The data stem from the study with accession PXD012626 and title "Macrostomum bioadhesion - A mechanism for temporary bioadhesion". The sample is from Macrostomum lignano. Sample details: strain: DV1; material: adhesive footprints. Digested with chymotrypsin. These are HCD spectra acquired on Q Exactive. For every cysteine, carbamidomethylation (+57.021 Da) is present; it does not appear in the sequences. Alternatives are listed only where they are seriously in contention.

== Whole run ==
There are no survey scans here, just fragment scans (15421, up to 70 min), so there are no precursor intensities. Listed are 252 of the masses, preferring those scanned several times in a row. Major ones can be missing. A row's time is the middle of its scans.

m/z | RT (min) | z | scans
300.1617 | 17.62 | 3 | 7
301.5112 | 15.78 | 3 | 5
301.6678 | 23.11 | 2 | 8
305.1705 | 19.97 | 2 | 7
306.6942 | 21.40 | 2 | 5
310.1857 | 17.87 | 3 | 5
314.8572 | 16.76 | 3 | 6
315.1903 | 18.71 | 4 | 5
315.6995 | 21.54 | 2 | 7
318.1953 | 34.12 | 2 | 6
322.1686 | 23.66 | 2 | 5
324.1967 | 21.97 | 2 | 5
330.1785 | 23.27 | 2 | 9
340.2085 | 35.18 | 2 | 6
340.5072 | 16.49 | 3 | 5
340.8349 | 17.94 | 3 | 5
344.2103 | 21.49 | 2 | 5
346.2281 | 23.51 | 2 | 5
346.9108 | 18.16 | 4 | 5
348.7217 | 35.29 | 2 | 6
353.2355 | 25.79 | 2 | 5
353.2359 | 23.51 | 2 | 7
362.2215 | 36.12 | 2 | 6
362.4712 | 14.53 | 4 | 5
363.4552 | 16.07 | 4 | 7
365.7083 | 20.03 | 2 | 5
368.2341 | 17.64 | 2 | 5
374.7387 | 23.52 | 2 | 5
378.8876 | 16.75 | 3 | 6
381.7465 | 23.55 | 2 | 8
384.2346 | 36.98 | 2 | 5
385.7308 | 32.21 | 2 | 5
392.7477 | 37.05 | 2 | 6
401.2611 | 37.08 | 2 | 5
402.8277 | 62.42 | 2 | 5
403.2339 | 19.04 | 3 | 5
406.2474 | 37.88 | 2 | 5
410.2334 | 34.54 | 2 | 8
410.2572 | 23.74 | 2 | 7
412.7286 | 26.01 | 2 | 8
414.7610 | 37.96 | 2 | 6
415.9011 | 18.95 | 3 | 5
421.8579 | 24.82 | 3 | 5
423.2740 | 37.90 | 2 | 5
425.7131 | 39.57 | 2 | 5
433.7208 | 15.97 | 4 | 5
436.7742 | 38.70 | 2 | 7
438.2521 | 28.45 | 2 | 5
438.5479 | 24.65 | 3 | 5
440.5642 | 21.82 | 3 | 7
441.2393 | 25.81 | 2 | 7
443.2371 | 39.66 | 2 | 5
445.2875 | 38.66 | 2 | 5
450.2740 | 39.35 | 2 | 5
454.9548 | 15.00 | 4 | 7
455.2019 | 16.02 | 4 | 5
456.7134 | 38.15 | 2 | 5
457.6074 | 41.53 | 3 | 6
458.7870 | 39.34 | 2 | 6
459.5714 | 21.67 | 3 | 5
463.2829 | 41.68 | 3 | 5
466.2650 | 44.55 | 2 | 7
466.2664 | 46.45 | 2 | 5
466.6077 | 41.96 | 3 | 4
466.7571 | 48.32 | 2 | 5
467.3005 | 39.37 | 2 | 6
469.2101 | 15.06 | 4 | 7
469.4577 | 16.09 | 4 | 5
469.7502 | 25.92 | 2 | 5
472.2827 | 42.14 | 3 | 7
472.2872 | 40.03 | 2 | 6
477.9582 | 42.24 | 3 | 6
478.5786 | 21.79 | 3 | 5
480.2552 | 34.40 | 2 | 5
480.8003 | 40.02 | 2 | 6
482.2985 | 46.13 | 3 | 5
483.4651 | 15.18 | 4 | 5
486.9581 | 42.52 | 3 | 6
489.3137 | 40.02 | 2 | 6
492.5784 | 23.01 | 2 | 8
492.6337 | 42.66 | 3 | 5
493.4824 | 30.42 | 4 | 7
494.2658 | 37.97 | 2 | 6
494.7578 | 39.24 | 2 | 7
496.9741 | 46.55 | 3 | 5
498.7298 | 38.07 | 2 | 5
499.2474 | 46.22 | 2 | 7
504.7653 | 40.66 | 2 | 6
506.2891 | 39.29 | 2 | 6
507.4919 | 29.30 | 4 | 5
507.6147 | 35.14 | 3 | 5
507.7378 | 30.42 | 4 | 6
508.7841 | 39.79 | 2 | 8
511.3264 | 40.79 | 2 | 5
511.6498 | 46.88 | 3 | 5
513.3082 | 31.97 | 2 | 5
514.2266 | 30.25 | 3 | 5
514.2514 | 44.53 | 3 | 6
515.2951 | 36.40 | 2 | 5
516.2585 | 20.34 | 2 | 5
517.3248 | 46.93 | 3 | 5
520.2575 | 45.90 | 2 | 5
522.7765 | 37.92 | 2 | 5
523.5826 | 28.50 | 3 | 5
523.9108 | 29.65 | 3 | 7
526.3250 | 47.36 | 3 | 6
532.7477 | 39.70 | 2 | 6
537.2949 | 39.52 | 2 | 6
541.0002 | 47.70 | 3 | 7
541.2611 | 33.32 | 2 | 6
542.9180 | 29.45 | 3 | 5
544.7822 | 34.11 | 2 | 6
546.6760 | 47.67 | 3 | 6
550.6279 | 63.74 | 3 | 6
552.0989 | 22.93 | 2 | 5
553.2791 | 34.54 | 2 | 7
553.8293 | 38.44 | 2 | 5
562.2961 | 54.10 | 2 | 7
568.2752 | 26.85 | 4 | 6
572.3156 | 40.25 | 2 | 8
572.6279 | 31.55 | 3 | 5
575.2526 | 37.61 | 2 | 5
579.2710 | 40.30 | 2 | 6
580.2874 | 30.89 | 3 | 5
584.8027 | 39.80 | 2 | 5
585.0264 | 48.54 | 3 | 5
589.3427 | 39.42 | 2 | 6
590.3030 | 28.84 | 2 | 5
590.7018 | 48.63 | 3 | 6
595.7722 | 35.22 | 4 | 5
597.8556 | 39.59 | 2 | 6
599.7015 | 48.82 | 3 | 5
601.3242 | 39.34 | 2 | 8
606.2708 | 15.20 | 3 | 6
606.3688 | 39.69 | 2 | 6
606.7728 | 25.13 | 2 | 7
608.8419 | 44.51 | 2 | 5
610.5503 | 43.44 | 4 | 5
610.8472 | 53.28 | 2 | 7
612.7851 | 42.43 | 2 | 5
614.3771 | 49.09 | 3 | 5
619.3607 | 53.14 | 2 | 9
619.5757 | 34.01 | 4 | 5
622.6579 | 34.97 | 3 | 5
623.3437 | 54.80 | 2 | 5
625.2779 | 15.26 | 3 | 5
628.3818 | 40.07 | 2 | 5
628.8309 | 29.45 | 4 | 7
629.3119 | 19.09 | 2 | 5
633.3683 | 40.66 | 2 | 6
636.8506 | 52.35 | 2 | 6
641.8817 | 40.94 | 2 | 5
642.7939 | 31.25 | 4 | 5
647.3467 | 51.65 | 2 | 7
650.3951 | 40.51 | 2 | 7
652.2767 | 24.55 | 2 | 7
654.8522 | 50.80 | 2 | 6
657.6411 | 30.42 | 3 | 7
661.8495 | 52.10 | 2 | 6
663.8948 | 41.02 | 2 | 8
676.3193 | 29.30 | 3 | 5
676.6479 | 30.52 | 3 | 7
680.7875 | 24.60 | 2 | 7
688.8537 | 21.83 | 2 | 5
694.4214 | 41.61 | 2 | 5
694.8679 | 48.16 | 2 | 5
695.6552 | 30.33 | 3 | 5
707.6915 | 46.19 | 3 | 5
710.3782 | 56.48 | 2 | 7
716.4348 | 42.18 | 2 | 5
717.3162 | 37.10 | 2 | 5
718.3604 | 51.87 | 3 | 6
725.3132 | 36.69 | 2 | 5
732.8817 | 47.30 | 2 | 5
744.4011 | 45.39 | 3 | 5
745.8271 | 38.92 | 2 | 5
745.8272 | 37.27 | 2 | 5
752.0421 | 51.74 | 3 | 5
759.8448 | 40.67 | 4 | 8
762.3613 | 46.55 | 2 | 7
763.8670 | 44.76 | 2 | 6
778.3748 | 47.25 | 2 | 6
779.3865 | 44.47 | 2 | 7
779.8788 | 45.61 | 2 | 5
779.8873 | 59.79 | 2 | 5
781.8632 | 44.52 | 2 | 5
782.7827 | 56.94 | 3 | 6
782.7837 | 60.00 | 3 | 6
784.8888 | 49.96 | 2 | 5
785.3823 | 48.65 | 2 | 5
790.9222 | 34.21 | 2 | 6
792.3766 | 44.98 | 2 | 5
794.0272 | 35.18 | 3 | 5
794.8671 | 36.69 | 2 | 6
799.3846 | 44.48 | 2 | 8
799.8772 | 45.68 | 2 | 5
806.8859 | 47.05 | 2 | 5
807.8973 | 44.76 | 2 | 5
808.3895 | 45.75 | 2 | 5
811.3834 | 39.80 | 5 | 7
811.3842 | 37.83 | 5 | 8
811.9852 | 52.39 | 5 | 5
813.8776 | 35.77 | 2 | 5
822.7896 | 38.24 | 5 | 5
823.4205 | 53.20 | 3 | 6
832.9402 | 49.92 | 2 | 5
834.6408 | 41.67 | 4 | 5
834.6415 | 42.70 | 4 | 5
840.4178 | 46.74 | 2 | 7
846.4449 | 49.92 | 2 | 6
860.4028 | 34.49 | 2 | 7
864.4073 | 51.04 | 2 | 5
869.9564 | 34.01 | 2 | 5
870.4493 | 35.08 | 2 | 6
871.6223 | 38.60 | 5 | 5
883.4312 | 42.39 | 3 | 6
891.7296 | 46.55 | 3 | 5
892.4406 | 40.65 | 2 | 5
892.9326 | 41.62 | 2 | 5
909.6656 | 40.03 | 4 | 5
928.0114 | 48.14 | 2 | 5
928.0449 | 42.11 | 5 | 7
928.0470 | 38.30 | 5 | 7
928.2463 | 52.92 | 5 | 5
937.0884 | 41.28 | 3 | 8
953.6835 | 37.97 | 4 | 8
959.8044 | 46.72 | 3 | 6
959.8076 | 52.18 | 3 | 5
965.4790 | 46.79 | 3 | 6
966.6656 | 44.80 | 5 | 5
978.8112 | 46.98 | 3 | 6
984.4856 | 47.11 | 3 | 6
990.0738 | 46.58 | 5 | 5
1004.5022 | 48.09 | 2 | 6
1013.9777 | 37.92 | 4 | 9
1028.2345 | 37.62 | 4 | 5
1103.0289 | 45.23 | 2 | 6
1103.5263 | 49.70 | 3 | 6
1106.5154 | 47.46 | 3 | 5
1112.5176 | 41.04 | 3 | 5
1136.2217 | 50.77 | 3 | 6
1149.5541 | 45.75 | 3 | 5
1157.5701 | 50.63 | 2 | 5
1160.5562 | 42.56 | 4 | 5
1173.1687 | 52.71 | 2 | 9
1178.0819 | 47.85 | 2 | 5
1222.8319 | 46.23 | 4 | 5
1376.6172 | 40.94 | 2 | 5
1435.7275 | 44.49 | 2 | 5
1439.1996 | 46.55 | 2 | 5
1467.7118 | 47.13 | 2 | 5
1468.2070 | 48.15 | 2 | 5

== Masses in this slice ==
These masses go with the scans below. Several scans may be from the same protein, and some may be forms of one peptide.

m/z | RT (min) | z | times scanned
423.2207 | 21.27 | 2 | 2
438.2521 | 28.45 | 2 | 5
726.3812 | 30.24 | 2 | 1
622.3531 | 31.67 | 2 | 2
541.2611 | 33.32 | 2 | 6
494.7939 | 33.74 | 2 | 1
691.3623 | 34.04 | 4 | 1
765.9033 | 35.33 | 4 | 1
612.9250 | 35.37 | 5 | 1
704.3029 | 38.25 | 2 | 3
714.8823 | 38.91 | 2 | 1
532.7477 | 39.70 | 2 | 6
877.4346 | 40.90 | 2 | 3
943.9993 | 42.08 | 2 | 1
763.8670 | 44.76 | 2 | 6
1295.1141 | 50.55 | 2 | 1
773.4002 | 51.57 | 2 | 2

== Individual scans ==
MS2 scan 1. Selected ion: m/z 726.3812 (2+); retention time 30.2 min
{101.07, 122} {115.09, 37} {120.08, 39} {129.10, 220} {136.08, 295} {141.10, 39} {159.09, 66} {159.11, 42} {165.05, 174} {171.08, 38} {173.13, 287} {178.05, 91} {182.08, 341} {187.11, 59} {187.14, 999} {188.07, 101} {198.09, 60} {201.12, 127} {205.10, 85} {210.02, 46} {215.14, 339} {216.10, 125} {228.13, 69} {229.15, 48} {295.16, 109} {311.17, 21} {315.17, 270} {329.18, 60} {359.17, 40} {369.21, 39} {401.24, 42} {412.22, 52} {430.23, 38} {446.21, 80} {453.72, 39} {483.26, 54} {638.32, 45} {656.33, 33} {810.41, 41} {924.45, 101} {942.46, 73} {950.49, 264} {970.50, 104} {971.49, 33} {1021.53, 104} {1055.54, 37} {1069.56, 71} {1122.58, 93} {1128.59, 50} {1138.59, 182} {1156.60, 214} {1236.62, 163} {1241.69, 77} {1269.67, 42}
Leading candidate: TLNTAPRSEVSIY picked at isotope +1 - very strong
Labelled peaks: 182.08 -> y1, 295.16 -> y2, 950.49 -> y8, 1021.53 -> y9, 1122.58 -> y10, 1236.62 -> y11, 215.14 -> b2, 329.18 -> b3, 430.23 -> b4, 970.50 -> b9, 1069.56 -> b10, 1156.60 -> b11, 1269.67 -> b12, 311.17 -> b3-H2O, 412.22 -> b4-H2O, 483.26 -> b5-H2O, 1138.59 -> b11-H2O, 187.14 -> a2, 1128.59 -> a11, 1241.69 -> a12, 159.11 -> int. VS-CO, 173.13 -> int. SI-CO, 187.11 -> int. VS, 198.09 -> int. NT-H2O, 201.12 -> int. SI, 216.10 -> int. NT, 228.13 -> int. LN, 656.33 -> int. PRSEVS, 136.08 -> imm Y

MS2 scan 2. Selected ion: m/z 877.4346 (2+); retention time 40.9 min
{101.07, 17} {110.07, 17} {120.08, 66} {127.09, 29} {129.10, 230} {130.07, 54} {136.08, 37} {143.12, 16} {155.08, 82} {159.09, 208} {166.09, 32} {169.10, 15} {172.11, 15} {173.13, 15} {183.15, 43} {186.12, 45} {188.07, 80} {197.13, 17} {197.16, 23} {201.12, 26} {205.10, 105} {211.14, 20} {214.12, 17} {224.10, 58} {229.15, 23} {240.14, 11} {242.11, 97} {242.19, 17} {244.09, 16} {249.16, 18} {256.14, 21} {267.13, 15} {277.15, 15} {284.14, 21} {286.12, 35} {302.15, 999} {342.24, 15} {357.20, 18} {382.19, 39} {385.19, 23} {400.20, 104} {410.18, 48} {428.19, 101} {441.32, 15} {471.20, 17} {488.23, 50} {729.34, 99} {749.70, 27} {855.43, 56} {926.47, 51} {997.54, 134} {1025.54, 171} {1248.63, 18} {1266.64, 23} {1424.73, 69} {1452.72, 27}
Leading candidate: ARIVNGEDAVPGSWPW - strong
Labelled peaks: 205.10 -> y1, 302.15 -> y2, 488.23 -> y3, 729.34 -> y6, 855.43 -> b8, 926.47 -> b9, 1025.54 -> b10, 1266.64 -> b13, 1452.72 -> b14, 284.14 -> y2-H2O, 1248.63 -> b13-H2O, 997.54 -> a10, 1424.73 -> a14, 127.09 -> int. PG-CO, 155.08 -> int. PG, 186.12 -> int. VN-CO, 197.13 -> int. VP, 214.12 -> int. VN, 224.10 -> int. PGS-H2O, 242.11 -> int. PGS, 428.19 -> int. PGSW, 159.09 -> imm W

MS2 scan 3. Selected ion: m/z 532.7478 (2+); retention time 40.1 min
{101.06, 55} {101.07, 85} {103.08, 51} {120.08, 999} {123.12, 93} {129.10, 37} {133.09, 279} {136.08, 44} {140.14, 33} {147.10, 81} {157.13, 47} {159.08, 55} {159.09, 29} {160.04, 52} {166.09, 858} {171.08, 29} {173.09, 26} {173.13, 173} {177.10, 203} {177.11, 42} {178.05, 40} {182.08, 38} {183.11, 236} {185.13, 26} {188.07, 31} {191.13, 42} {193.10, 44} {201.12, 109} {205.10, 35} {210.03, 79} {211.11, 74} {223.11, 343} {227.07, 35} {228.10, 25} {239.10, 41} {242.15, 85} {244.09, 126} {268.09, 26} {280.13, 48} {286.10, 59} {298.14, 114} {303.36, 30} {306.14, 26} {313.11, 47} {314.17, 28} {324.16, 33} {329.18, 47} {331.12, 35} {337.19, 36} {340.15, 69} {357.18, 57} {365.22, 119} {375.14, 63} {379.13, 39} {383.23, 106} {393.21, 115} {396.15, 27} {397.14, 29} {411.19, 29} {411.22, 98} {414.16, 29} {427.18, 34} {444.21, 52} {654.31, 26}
Leading candidate: (-17.03)-QVSLQDSTGF - very strong
Labelled peaks: 166.09 -> y1, 223.11 -> y2, 324.16 -> y3, 411.19 -> y4, 211.11 -> b2, 298.14 -> b3, 411.22 -> b4, 654.31 -> b6, 205.10 -> y2-H2O, 306.14 -> y3-H2O, 193.10 -> b2-H2O, 280.13 -> b3-H2O, 393.21 -> b4-H2O, 183.11 -> a2, 383.23 -> a4, 159.08 -> int. TG, 173.13 -> int. SL-CO, 201.12 -> int. SL, 242.15 -> int. LQ, 244.09 -> int. QD, 313.11 -> int. QDS-H2O, 329.18 -> int. SLQ, 331.12 -> int. QDS, 357.18 -> int. LQD, 444.21 -> int. SLQD, 101.07 -> imm Q, 120.08 -> imm F

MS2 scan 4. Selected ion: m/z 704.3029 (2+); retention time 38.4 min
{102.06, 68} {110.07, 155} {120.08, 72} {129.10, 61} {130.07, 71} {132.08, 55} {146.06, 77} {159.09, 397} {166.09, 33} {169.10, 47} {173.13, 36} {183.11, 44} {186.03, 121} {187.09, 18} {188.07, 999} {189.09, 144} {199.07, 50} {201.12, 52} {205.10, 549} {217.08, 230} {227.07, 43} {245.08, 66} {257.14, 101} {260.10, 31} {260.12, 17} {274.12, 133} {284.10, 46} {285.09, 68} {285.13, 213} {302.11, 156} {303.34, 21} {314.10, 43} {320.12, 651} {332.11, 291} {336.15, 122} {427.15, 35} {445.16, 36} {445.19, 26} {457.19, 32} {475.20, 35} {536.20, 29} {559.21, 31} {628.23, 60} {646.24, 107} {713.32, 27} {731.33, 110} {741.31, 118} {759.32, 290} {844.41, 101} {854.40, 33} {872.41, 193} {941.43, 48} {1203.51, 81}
Leading candidate: HFCGGSLISEDW - very strong
Labelled peaks: 205.10 -> y1, 320.12 -> y2, 536.20 -> y4, 285.13 -> b2, 445.16 -> b3, 559.21 -> b5, 646.24 -> b6, 759.32 -> b7, 872.41 -> b8, 1203.51 -> b11, 187.09 -> y1-H2O, 302.11 -> y2-H2O, 427.15 -> b3-H2O, 628.23 -> b6-H2O, 741.31 -> b7-H2O, 854.40 -> b8-H2O, 941.43 -> b9-H2O, 257.14 -> a2, 731.33 -> a7, 844.41 -> a8, 173.13 -> int. SL-CO, 183.11 -> int. SL-H2O, 189.09 -> int. SE-CO, 199.07 -> int. SE-H2O, 201.12 -> int. SL, 217.08 -> int. SE, 227.07 -> int. ED-H2O, 245.08 -> int. ED, 314.10 -> int. SED-H2O, 332.11 -> int. SED, 445.19 -> int. ISED, 102.06 -> imm E, 110.07 -> imm H, 120.08 -> imm F, 159.09 -> imm W

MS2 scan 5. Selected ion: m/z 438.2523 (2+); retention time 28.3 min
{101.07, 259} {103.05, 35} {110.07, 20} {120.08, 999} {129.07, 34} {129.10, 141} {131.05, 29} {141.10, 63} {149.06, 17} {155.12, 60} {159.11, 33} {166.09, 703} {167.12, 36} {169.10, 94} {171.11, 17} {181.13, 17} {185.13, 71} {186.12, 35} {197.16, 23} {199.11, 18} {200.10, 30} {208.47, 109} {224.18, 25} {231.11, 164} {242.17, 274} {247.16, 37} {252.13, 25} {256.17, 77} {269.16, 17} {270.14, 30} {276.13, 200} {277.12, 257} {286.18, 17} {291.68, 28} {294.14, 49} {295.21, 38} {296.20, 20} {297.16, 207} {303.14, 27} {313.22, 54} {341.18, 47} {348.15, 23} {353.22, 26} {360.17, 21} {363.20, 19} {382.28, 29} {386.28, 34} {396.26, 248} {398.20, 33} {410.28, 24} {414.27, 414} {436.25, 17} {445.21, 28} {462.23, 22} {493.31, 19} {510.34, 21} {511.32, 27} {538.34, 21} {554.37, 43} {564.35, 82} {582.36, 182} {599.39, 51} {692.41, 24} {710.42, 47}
Leading candidate: KLATPAQF - very strong
Labelled peaks: 166.09 -> y1, 294.14 -> y2, 462.23 -> y4, 313.22 -> b3, 414.27 -> b4, 511.32 -> b5, 256.17 -> b5²⁺, 582.36 -> b6, 291.68 -> b6²⁺, 710.42 -> b7, 276.13 -> y2-H2O, 277.12 -> y2-NH3, 348.15 -> y3-NH3, 445.21 -> y4-NH3, 224.18 -> b2-H2O, 295.21 -> b3-H2O, 296.20 -> b3-NH3, 396.26 -> b4-H2O, 493.31 -> b5-H2O, 247.16 -> b5-H2O²⁺, 564.35 -> b6-H2O, 692.41 -> b7-H2O, 386.28 -> a4, 554.37 -> a6, 141.10 -> int. PA-CO, 169.10 -> int. PA, 171.11 -> int. TP-CO, 185.13 -> int. LA, 199.11 -> int. TP, 200.10 -> int. AQ, 252.13 -> int. ATP-H2O, 270.14 -> int. ATP, 286.18 -> int. LAT, 297.16 -> int. PAQ, 341.18 -> int. ATPA, 398.20 -> int. TPAQ, 101.07 -> imm Q, 120.08 -> imm F

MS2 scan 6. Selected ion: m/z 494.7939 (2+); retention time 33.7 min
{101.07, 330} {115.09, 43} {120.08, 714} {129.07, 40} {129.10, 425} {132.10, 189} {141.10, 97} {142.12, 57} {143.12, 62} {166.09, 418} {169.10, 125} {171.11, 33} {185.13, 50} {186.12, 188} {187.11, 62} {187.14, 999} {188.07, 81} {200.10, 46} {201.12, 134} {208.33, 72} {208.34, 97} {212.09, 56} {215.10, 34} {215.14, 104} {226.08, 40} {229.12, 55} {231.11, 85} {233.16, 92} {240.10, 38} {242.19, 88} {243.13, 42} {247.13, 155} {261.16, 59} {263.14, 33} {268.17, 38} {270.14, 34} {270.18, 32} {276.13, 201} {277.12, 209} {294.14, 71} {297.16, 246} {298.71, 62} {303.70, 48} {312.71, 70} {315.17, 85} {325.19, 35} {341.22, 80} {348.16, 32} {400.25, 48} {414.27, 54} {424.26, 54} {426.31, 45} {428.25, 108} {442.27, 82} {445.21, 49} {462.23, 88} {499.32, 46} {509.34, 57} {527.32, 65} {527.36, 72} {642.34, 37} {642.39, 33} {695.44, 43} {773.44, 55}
Relative to scan 5, this peptide measures about 113.08 Da heavier. Shared peaks include that scan's y1, y2 and y4. Moved by the same mass, divided by the ion's charge: that scan's b3 to 426.31 (b4 here), b4 to 527.36 (b5 here), b5²⁺ to 312.71 (b6²⁺ here), b6 to 695.44 (b7 here).
Leading candidate: LKLATPAQF - strong
Labelled peaks: 166.09 -> y1, 294.14 -> y2, 462.23 -> y4, 242.19 -> b2, 426.31 -> b4, 527.36 -> b5, 312.71 -> b6²⁺, 695.44 -> b7, 276.13 -> y2-H2O, 277.12 -> y2-NH3, 348.16 -> y3-NH3, 445.21 -> y4-NH3, 509.34 -> b5-H2O, 303.70 -> b6-H2O²⁺, 270.14 -> int. ATP, 297.16 -> int. PAQ, 414.27 -> int. KLAT, 101.07 -> imm Q, 120.08 -> imm F

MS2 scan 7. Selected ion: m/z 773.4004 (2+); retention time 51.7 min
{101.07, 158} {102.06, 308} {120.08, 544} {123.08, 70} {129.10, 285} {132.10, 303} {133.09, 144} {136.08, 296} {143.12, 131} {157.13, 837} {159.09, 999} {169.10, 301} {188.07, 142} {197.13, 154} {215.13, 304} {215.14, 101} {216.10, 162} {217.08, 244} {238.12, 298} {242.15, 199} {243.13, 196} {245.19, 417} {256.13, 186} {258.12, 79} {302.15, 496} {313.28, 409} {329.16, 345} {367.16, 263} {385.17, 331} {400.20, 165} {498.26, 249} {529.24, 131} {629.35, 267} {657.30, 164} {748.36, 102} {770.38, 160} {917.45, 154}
Leading candidate: AAWAEAGLFPASELL - very strong
Labelled peaks: 132.10 -> y1, 245.19 -> y2, 629.35 -> y6, 329.16 -> b3, 400.20 -> b4, 529.24 -> b5, 657.30 -> b7, 770.38 -> b8, 917.45 -> b9, 238.12 -> int. PAS-H2O, 242.15 -> int. AGL, 256.13 -> int. PAS, 385.17 -> int. PASE, 498.26 -> int. PASEL, 102.06 -> imm E, 120.08 -> imm F, 159.09 -> imm W

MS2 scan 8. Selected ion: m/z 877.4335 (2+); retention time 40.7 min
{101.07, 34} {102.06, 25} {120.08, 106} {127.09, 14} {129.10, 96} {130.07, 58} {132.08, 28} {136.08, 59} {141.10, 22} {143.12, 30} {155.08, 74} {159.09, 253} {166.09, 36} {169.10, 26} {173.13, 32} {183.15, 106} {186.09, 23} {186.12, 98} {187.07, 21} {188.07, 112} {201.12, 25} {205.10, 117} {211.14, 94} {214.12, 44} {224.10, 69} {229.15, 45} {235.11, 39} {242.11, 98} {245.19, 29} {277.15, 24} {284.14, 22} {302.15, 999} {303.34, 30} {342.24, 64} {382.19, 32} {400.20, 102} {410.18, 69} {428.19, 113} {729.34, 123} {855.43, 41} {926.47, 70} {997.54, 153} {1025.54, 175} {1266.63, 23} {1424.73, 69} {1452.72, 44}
The same precursor as scan 2 and at about the same time. Shared peaks include scan 2's b8, b9, b10, b14, y1, y2 and y6.
Leading candidate: ARIVNGEDAVPGSWPW - strong
Labelled peaks: 205.10 -> y1, 302.15 -> y2, 729.34 -> y6, 855.43 -> b8, 926.47 -> b9, 1025.54 -> b10, 1452.72 -> b14, 284.14 -> y2-H2O, 997.54 -> a10, 1424.73 -> a14, 127.09 -> int. PG-CO, 155.08 -> int. PG, 186.12 -> int. VN-CO, 187.07 -> int. GE, 214.12 -> int. VN, 224.10 -> int. PGS-H2O, 242.11 -> int. PGS, 428.19 -> int. PGSW, 102.06 -> imm E, 159.09 -> imm W

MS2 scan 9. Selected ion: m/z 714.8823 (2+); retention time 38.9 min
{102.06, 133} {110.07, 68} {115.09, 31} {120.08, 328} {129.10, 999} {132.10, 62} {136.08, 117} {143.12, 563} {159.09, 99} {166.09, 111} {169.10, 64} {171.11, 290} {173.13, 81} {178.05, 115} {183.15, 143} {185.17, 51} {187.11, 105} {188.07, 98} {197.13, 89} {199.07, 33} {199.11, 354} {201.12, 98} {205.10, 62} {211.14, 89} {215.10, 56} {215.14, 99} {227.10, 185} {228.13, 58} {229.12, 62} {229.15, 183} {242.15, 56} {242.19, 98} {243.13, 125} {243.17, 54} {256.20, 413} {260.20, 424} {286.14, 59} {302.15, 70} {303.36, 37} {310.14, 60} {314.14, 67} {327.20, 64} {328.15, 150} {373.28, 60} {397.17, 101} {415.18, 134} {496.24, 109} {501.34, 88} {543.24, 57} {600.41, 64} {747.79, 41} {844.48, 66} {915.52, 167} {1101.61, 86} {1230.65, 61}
Leading candidate: TPESVADEVGAIKL - very strong
Labelled peaks: 132.10 -> y1, 260.20 -> y2, 373.28 -> y3, 501.34 -> y5, 600.41 -> y6, 844.48 -> y8, 915.52 -> y9, 1101.61 -> y11, 1230.65 -> y12, 199.11 -> b2, 328.15 -> b3, 415.18 -> b4, 242.19 -> y2-H2O, 243.17 -> y2-NH3, 310.14 -> b3-H2O, 397.17 -> b4-H2O, 496.24 -> b5-H2O, 171.11 -> a2, 228.13 -> int. VGA, 242.15 -> int. GAI, 286.14 -> int. VAD, 314.14 -> int. PES, 102.06 -> imm E

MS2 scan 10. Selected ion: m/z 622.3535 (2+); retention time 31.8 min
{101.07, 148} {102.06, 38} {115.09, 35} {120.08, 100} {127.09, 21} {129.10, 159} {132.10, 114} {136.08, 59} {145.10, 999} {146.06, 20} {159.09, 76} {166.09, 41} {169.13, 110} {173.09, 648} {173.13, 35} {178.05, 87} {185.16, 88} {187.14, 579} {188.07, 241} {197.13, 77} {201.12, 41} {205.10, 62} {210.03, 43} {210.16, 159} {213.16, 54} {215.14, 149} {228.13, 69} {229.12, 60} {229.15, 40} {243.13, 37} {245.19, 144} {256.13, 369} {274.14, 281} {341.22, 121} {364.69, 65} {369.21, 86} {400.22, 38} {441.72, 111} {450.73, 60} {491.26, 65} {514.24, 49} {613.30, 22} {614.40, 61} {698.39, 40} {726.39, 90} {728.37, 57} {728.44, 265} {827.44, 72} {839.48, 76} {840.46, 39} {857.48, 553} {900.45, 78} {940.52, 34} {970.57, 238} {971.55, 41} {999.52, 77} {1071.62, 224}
Leading candidate: TATIENNRVIL - very strong
Labelled peaks: 132.10 -> y1, 245.19 -> y2, 614.40 -> y5, 728.44 -> y6, 857.48 -> y7, 970.57 -> y8, 1071.62 -> y9, 173.09 -> b2, 274.14 -> b3, 900.45 -> b8, 450.73 -> b8²⁺, 999.52 -> b9, 839.48 -> y7-H2O, 840.46 -> y7-NH3, 256.13 -> b3-H2O, 369.21 -> b4-H2O, 441.72 -> b8-H2O²⁺, 491.26 -> b9-H2O²⁺, 145.10 -> a2, 185.16 -> int. VI-CO, 187.14 -> int. TI-CO, 197.13 -> int. TI-H2O, 213.16 -> int. VI, 215.14 -> int. TI, 243.13 -> int. IE, 514.24 -> int. ENNR, 102.06 -> imm E

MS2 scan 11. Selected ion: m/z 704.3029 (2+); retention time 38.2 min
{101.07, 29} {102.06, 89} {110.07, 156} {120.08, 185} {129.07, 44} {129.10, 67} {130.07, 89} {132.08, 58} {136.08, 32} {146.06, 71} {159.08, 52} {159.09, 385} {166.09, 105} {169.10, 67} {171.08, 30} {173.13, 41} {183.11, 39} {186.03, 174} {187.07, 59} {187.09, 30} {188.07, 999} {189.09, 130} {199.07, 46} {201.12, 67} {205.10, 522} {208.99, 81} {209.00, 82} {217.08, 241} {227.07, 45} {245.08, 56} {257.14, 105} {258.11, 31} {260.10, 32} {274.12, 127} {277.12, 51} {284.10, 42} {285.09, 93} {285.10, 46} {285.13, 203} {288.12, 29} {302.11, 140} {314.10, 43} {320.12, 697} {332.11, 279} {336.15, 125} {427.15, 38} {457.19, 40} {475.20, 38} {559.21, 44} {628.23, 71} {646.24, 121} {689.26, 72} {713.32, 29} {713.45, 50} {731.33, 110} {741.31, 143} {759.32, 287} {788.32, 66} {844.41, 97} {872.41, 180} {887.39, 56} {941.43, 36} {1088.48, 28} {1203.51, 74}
The same precursor as scan 4 and at about the same time. Shared peaks include that scan's b2, b5, b6, b7, b8, b11, y1 and y2.
Leading candidate: HFCGGSLISEDW - very strong
Labelled peaks: 205.10 -> y1, 320.12 -> y2, 285.13 -> b2, 559.21 -> b5, 646.24 -> b6, 759.32 -> b7, 872.41 -> b8, 1088.48 -> b10, 1203.51 -> b11, 187.09 -> y1-H2O, 302.11 -> y2-H2O, 427.15 -> b3-H2O, 628.23 -> b6-H2O, 741.31 -> b7-H2O, 941.43 -> b9-H2O, 257.14 -> a2, 731.33 -> a7, 844.41 -> a8, 173.13 -> int. SL-CO, 183.11 -> int. SL-H2O, 189.09 -> int. SE-CO, 199.07 -> int. SE-H2O, 201.12 -> int. SL, 217.08 -> int. SE, 227.07 -> int. ED-H2O, 245.08 -> int. ED, 314.10 -> int. SED-H2O, 332.11 -> int. SED, 102.06 -> imm E, 110.07 -> imm H, 120.08 -> imm F, 159.09 -> imm W

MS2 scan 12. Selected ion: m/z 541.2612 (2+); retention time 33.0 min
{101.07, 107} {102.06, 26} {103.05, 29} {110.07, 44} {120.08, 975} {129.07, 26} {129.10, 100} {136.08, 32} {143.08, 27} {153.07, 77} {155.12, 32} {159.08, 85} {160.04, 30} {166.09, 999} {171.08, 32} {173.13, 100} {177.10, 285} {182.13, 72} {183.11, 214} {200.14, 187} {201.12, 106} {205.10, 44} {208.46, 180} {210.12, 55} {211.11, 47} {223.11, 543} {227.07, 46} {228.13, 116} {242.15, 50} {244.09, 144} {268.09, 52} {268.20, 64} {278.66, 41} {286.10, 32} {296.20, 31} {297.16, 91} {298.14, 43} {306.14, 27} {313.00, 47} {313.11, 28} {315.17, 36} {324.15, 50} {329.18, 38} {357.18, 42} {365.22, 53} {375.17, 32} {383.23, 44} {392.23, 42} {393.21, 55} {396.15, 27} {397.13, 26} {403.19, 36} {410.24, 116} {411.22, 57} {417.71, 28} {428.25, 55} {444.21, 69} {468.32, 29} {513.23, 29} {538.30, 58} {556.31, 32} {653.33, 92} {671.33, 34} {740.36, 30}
Relative to scan 3, this peptide measures about 17.03 Da heavier. Recurring here: that scan's y1, y2 and y3. Shifted by that mass: scan 3's b2 to 228.13, b3 to 315.17, b4 to 428.25, b6 to 671.33.
Leading candidate: QVSLQDSTGF - very strong
Labelled peaks: 166.09 -> y1, 223.11 -> y2, 324.15 -> y3, 228.13 -> b2, 315.17 -> b3, 428.25 -> b4, 556.31 -> b5, 671.33 -> b6, 205.10 -> y2-H2O, 306.14 -> y3-H2O, 210.12 -> b2-H2O, 211.11 -> b2-NH3, 297.16 -> b3-H2O, 298.14 -> b3-NH3, 410.24 -> b4-H2O, 411.22 -> b4-NH3, 538.30 -> b5-H2O, 653.33 -> b6-H2O, 740.36 -> b7-H2O, 101.07 -> a1, 200.14 -> a2, 159.08 -> int. TG, 173.13 -> int. SL-CO, 183.11 -> int. SL-H2O, 201.12 -> int. SL, 242.15 -> int. LQ, 244.09 -> int. QD, 329.18 -> int. SLQ, 357.18 -> int. LQD, 444.21 -> int. SLQD, 120.08 -> imm F

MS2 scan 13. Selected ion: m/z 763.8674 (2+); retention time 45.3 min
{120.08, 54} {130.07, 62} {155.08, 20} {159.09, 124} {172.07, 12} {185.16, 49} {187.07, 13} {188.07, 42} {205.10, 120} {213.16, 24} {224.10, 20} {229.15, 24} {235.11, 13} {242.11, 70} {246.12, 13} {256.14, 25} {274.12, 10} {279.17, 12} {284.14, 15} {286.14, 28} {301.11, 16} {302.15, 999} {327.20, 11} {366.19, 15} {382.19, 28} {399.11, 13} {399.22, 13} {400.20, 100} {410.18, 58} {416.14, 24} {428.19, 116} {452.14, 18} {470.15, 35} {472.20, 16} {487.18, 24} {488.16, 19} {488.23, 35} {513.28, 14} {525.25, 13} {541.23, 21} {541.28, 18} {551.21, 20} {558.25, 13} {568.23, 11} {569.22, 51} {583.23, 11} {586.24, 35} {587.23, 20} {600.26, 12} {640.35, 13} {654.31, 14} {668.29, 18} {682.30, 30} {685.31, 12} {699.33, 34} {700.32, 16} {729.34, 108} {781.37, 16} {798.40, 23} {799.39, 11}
Against scan 8, this peptide measures about 227.13 Da lighter. Recurring here: that scan's y1, y2 and y6. Moved by the same mass: that scan's b9 to 699.33 (b7 here), b10 to 798.40 (b8 here).
Leading candidate: IVNGEDAVPGSWPW - very strong
Labelled peaks: 205.10 -> y1, 302.15 -> y2, 488.23 -> y3, 729.34 -> y6, 213.16 -> b2, 327.20 -> b3, 699.33 -> b7, 798.40 -> b8, 284.14 -> y2-H2O, 682.30 -> b7-NH3, 781.37 -> b8-NH3, 185.16 -> a2, 155.08 -> int. PG, 172.07 -> int. NG, 187.07 -> int. GE, 224.10 -> int. PGS-H2O, 242.11 -> int. PGS, 246.12 -> int. SW-CO, 274.12 -> int. SW, 286.14 -> int. DAV, 301.11 -> int. NGE, 416.14 -> int. NGED, 428.19 -> int. PGSW, 525.25 -> int. PGSWP, 159.09 -> imm W

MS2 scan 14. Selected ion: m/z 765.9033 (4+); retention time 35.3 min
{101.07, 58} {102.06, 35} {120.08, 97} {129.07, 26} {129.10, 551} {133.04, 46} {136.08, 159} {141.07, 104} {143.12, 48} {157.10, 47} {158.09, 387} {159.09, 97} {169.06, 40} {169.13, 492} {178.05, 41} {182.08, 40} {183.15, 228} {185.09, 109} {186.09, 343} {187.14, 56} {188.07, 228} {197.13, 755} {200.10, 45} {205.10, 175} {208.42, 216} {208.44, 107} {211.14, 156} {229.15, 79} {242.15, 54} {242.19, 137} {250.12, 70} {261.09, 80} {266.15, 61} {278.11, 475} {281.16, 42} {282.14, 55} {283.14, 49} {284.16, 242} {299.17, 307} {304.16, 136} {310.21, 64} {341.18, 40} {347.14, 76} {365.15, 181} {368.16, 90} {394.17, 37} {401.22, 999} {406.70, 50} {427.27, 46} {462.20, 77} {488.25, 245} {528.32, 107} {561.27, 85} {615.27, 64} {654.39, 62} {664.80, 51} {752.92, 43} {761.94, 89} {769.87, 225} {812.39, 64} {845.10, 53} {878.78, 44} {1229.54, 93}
Leading candidate: NALKTPDKLQQATLPIVSNTDCRKYW - strong
Labelled peaks: 205.10 -> y1, 368.16 -> y2, 812.39 -> y5, 406.70 -> y5²⁺, 1229.54 -> y9, 615.27 -> y9²⁺, 664.80 -> y10²⁺, 769.87 -> y12²⁺, 845.10 -> y21³⁺, 878.78 -> y22³⁺, 186.09 -> b2, 299.17 -> b3, 427.27 -> b4, 528.32 -> b5, 761.94 -> b14²⁺, 169.06 -> b2-NH3, 281.16 -> b3-H2O, 282.14 -> b3-NH3, 752.92 -> b14-H2O²⁺, 158.09 -> a2, 310.21 -> int. PIV, 341.18 -> int. PDK, 101.07 -> imm Q, 133.04 -> imm C(cam), 136.08 -> imm Y, 159.09 -> imm W

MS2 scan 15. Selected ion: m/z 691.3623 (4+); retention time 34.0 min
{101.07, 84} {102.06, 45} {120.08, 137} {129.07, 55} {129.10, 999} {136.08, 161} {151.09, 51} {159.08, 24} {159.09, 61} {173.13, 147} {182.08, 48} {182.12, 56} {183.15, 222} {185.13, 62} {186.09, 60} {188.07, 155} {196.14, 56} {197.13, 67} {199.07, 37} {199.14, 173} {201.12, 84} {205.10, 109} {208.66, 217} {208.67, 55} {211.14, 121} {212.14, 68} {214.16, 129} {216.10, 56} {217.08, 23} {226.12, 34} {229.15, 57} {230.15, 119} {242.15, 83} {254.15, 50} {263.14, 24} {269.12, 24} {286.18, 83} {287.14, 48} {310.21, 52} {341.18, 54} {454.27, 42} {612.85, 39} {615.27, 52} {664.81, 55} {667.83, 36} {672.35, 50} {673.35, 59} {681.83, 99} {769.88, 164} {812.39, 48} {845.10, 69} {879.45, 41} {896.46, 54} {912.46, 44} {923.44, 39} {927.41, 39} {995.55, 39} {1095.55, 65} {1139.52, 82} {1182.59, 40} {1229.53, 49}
Relative to scan 14, the neutral mass is about 298.16 Da lighter. The peaks in common include scan 14's y1, y5, y9, y9²⁺, y10²⁺, y12²⁺ and y21³⁺. Shifted by that mass, divided by the ion's charge: scan 14's b5 to 230.15 (b2 here), b14²⁺ to 612.85 (b11²⁺ here).
Leading candidate: KTPDKLQQATLPIVSNTDCRKYW - strong
Labelled peaks: 205.10 -> y1, 812.39 -> y5, 927.41 -> y6, 1229.53 -> y9, 615.27 -> y9²⁺, 664.81 -> y10²⁺, 769.88 -> y12²⁺, 912.46 -> y15²⁺, 845.10 -> y21³⁺, 230.15 -> b2, 612.85 -> b11²⁺, 212.14 -> b2-H2O, 101.07 -> imm Q, 136.08 -> imm Y, 159.09 -> imm W

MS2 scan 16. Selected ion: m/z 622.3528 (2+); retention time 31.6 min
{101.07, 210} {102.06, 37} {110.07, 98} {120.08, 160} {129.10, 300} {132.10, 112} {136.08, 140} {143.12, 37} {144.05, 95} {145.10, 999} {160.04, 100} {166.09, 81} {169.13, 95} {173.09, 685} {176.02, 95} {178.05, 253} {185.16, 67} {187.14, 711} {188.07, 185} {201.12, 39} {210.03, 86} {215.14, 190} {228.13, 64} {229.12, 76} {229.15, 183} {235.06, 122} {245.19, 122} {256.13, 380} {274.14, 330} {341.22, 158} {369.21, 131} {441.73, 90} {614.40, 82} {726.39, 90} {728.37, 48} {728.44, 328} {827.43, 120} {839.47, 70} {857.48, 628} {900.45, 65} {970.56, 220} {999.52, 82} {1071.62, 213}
The same precursor as scan 10 and at about the same time. Shared peaks include that scan's b9, y1, y2, y5, y6, y7, y8 and y9.
Leading candidate: TATIENNRVIL - very strong
Labelled peaks: 132.10 -> y1, 245.19 -> y2, 614.40 -> y5, 728.44 -> y6, 857.48 -> y7, 970.56 -> y8, 1071.62 -> y9, 173.09 -> b2, 274.14 -> b3, 900.45 -> b8, 999.52 -> b9, 839.47 -> y7-H2O, 256.13 -> b3-H2O, 369.21 -> b4-H2O, 441.73 -> b8-H2O²⁺, 145.10 -> a2, 187.14 -> int. TI-CO, 215.14 -> int. TI, 102.06 -> imm E

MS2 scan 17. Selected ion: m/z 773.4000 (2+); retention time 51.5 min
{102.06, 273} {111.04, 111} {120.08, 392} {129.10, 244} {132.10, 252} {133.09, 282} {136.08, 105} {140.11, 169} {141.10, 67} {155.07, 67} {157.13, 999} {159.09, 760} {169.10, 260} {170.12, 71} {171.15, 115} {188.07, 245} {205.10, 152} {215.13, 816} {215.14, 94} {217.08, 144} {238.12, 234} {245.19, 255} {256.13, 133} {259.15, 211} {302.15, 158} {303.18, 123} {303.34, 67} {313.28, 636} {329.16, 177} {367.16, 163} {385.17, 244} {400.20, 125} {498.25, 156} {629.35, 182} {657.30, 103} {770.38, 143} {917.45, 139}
The same precursor as scan 7 and at about the same time. The peaks in common include that scan's b3, b4, b7, b8, b9, y1, y2 and y6.
Leading candidate: AAWAEAGLFPASELL - very strong
Labelled peaks: 132.10 -> y1, 245.19 -> y2, 629.35 -> y6, 329.16 -> b3, 400.20 -> b4, 657.30 -> b7, 770.38 -> b8, 917.45 -> b9, 238.12 -> int. PAS-H2O, 256.13 -> int. PAS, 385.17 -> int. PASE, 498.25 -> int. PASEL, 102.06 -> imm E, 120.08 -> imm F, 159.09 -> imm W

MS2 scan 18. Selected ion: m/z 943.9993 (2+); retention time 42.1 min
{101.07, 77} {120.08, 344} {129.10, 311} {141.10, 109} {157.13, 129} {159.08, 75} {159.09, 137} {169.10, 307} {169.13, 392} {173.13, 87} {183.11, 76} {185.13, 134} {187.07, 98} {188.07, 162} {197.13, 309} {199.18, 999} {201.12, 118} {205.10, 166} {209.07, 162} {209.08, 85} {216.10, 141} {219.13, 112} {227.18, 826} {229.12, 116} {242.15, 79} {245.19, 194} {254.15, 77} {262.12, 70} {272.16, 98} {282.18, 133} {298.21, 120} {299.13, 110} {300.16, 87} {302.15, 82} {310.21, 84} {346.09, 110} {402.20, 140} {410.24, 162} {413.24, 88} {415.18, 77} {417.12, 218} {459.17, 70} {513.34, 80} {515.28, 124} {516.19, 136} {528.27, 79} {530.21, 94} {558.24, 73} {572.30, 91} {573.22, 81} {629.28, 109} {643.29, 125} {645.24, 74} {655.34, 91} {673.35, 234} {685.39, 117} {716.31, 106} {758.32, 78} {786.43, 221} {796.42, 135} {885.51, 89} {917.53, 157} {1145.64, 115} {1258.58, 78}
Leading candidate: ILADDDVEVTGDKISAIL - strong
Labelled peaks: 245.19 -> y2, 917.53 -> y9, 1145.64 -> y11, 227.18 -> b2, 298.21 -> b3, 413.24 -> b4, 528.27 -> b5, 643.29 -> b6, 199.18 -> a2, 254.15 -> int. ISA-H2O, 272.16 -> int. ISA, 300.16 -> int. LAD, 346.09 -> int. DDD, 402.20 -> int. TGDK, 415.18 -> int. LADD, 417.12 -> int. ADDD, 459.17 -> int. DDVE

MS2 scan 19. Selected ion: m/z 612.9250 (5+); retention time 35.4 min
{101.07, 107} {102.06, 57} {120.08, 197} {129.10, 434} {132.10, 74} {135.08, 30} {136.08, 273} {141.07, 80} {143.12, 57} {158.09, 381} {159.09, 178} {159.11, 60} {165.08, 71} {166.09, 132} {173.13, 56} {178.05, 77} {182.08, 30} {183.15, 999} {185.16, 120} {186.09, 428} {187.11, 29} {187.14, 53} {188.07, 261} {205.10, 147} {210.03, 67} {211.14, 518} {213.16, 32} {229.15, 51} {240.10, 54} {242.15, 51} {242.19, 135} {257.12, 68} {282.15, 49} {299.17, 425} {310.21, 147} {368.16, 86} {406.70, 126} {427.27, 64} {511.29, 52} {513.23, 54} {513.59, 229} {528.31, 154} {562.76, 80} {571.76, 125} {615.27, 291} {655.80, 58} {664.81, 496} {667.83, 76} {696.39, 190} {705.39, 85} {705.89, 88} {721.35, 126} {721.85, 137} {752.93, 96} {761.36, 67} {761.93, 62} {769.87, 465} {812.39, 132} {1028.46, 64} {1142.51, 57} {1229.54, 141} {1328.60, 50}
Same neutral mass as scan 14, in a different charge state and at about the same time. Shared peaks include scan 14's y1, y2, y5, y5²⁺, y9, y9²⁺, y10²⁺ and y12²⁺.
Leading candidate: NALKTPDKLQQATLPIVSNTDCRKYW - very strong
Labelled peaks: 205.10 -> y1, 368.16 -> y2, 812.39 -> y5, 406.70 -> y5²⁺, 1028.46 -> y7, 1142.51 -> y8, 571.76 -> y8²⁺, 1229.54 -> y9, 615.27 -> y9²⁺, 1328.60 -> y10, 664.81 -> y10²⁺, 721.35 -> y11²⁺, 769.87 -> y12²⁺, 513.59 -> y12³⁺, 186.09 -> b2, 299.17 -> b3, 427.27 -> b4, 528.31 -> b5, 705.39 -> b13²⁺, 761.93 -> b14²⁺, 655.80 -> y10-H2O²⁺, 761.36 -> y12-NH3²⁺, 282.15 -> b3-NH3, 511.29 -> b5-NH3, 696.39 -> b13-H2O²⁺, 752.93 -> b14-H2O²⁺, 158.09 -> a2, 159.11 -> int. VS-CO, 183.15 -> int. LP-CO, 185.16 -> int. IV-CO, 187.11 -> int. VS, 211.14 -> int. LP, 213.16 -> int. IV, 242.15 -> int. LQ, 242.19 -> int. LK, 257.12 -> int. QQ, 310.21 -> int. PIV, 101.07 -> imm Q, 136.08 -> imm Y, 159.09 -> imm W, 705.89 -> b13²⁺ 13C, 721.85 -> y11²⁺ 13C

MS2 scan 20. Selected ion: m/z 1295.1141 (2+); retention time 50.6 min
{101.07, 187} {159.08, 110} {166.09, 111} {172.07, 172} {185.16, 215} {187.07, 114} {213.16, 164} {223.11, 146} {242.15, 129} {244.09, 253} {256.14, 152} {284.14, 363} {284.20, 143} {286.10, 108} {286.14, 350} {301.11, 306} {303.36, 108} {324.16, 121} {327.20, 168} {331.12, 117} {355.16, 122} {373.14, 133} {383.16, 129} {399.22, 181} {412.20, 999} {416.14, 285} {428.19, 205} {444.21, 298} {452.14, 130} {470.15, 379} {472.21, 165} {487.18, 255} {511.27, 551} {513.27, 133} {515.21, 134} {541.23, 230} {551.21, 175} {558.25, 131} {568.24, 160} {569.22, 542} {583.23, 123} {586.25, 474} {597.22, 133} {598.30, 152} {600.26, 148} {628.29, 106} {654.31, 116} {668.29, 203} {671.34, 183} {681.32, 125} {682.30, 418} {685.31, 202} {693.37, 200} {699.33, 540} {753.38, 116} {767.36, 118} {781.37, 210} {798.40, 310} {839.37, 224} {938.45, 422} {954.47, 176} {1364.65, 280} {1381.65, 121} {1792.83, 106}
Compared with scan 13, this peptide measures about 1062.49 Da heavier. Shared peaks include scan 13's b2, b3, b7 and b8. Shifted by that mass: that scan's y2 to 1364.65 (y12 here).
Leading candidate: IVNGEDAVPGSWPWQVSLQDSTGF - strong
Labelled peaks: 166.09 -> y1, 223.11 -> y2, 324.16 -> y3, 767.36 -> y7, 1364.65 -> y12, 213.16 -> b2, 327.20 -> b3, 513.27 -> b5, 628.29 -> b6, 699.33 -> b7, 798.40 -> b8, 681.32 -> b7-H2O, 682.30 -> b7-NH3, 781.37 -> b8-NH3, 185.16 -> a2, 671.34 -> a7, 286.14 -> int. DAV, 301.11 -> int. NGE, 331.12 -> int. QDS, 373.14 -> int. GEDA, 412.20 -> int. PWQ, 416.14 -> int. NGED, 428.19 -> int. PGSW, 444.21 -> int. SLQD, 511.27 -> int. PWQV, 598.30 -> int. PWQVS, 101.07 -> imm Q

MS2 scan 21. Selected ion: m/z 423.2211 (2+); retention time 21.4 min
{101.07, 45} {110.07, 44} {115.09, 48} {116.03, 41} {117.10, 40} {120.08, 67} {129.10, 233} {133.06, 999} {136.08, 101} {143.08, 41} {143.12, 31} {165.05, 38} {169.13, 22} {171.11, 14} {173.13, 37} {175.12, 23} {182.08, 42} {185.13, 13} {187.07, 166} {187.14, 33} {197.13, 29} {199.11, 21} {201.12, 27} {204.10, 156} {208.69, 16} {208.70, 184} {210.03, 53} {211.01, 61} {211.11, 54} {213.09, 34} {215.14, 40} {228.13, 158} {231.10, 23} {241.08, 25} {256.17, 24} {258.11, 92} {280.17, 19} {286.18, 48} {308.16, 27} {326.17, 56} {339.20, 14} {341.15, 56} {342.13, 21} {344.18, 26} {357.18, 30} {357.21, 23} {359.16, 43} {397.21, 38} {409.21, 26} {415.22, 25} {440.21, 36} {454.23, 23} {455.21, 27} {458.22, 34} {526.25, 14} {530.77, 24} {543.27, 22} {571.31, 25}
Leading candidate: VQETLAAN - strong
Labelled peaks: 133.06 -> y1, 204.10 -> y2, 228.13 -> b2, 357.18 -> b3, 458.22 -> b4, 571.31 -> b5, 116.03 -> y1-NH3, 187.07 -> y2-NH3, 258.11 -> y3-NH3, 211.11 -> b2-NH3, 440.21 -> b4-H2O, 115.09 -> int. AA-CO, 143.08 -> int. AA, 185.13 -> int. LA, 187.14 -> int. TL-CO, 197.13 -> int. TL-H2O, 213.09 -> int. ET-H2O, 215.14 -> int. TL, 231.10 -> int. ET, 256.17 -> int. LAA, 286.18 -> int. TLA, 326.17 -> int. ETL-H2O, 341.15 -> int. QET-H2O, 344.18 -> int. ETL, 357.21 -> int. TLAA, 359.16 -> int. QET, 415.22 -> int. ETLA, 101.07 -> imm Q

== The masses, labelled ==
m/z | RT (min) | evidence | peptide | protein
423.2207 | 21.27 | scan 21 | VQETLAAN | Chymotrypsinogen B (P00767) of Bos taurus, a contaminant
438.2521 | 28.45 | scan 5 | KLATPAQF | Chymotrypsinogen B (P00767) of Bos taurus, a contaminant
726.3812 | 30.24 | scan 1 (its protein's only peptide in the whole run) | TLNTAPRSEVSIY picked at isotope +1 | CUB domain-containing protein (A0A1I8GBD5) (rests on one peptide)
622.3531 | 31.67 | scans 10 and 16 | TATIENNRVIL | -
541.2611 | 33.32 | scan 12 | QVSLQDSTGF | Chymotrypsinogen B (P00767) of Bos taurus, a contaminant
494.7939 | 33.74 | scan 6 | LKLATPAQF | Chymotrypsinogen B (P00767) of Bos taurus, a contaminant
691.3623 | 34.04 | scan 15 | KTPDKLQQATLPIVSNTDCRKYW | Chymotrypsinogen B (P00767) of Bos taurus, a contaminant
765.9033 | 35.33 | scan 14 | NALKTPDKLQQATLPIVSNTDCRKYW | Chymotrypsinogen B (P00767) of Bos taurus, a contaminant
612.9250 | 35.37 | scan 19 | NALKTPDKLQQATLPIVSNTDCRKYW | Chymotrypsinogen B (P00767) of Bos taurus, a contaminant
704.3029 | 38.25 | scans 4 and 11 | HFCGGSLISEDW | Chymotrypsinogen B (P00767) of Bos taurus, a contaminant
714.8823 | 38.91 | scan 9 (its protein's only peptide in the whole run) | TPESVADEVGAIKL | Proteasome subunit alpha type (A0A267H5G8) (rests on one peptide)
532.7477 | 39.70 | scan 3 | (-17.03)-QVSLQDSTGF | Chymotrypsinogen B (P00767) of Bos taurus, a contaminant
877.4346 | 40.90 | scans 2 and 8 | ARIVNGEDAVPGSWPW | Chymotrypsinogen B (P00767) of Bos taurus, a contaminant
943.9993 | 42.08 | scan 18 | ILADDDVEVTGDKISAIL | Large ribosomal subunit protein P1 (A0A1I8IGI2)
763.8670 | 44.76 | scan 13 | IVNGEDAVPGSWPW | Chymotrypsinogen B (P00767) of Bos taurus, a contaminant
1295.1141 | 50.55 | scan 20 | IVNGEDAVPGSWPWQVSLQDSTGF | Chymotrypsinogen B (P00767) of Bos taurus, a contaminant
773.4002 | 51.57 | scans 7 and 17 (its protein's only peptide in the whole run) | AAWAEAGLFPASELL | transketolase (A0A267FS13) (rests on one peptide)

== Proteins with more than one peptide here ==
- Scans 2, 3, 4, 5, 6, 8, 11, 12, 13, 14, 15, 19, 20 and 21: 10 peptides of Chymotrypsinogen B (P00767, Bos taurus), a common contaminant. These scans cover residues 14-51, 106-114, 147-172 and 238-245 of its 245 residues.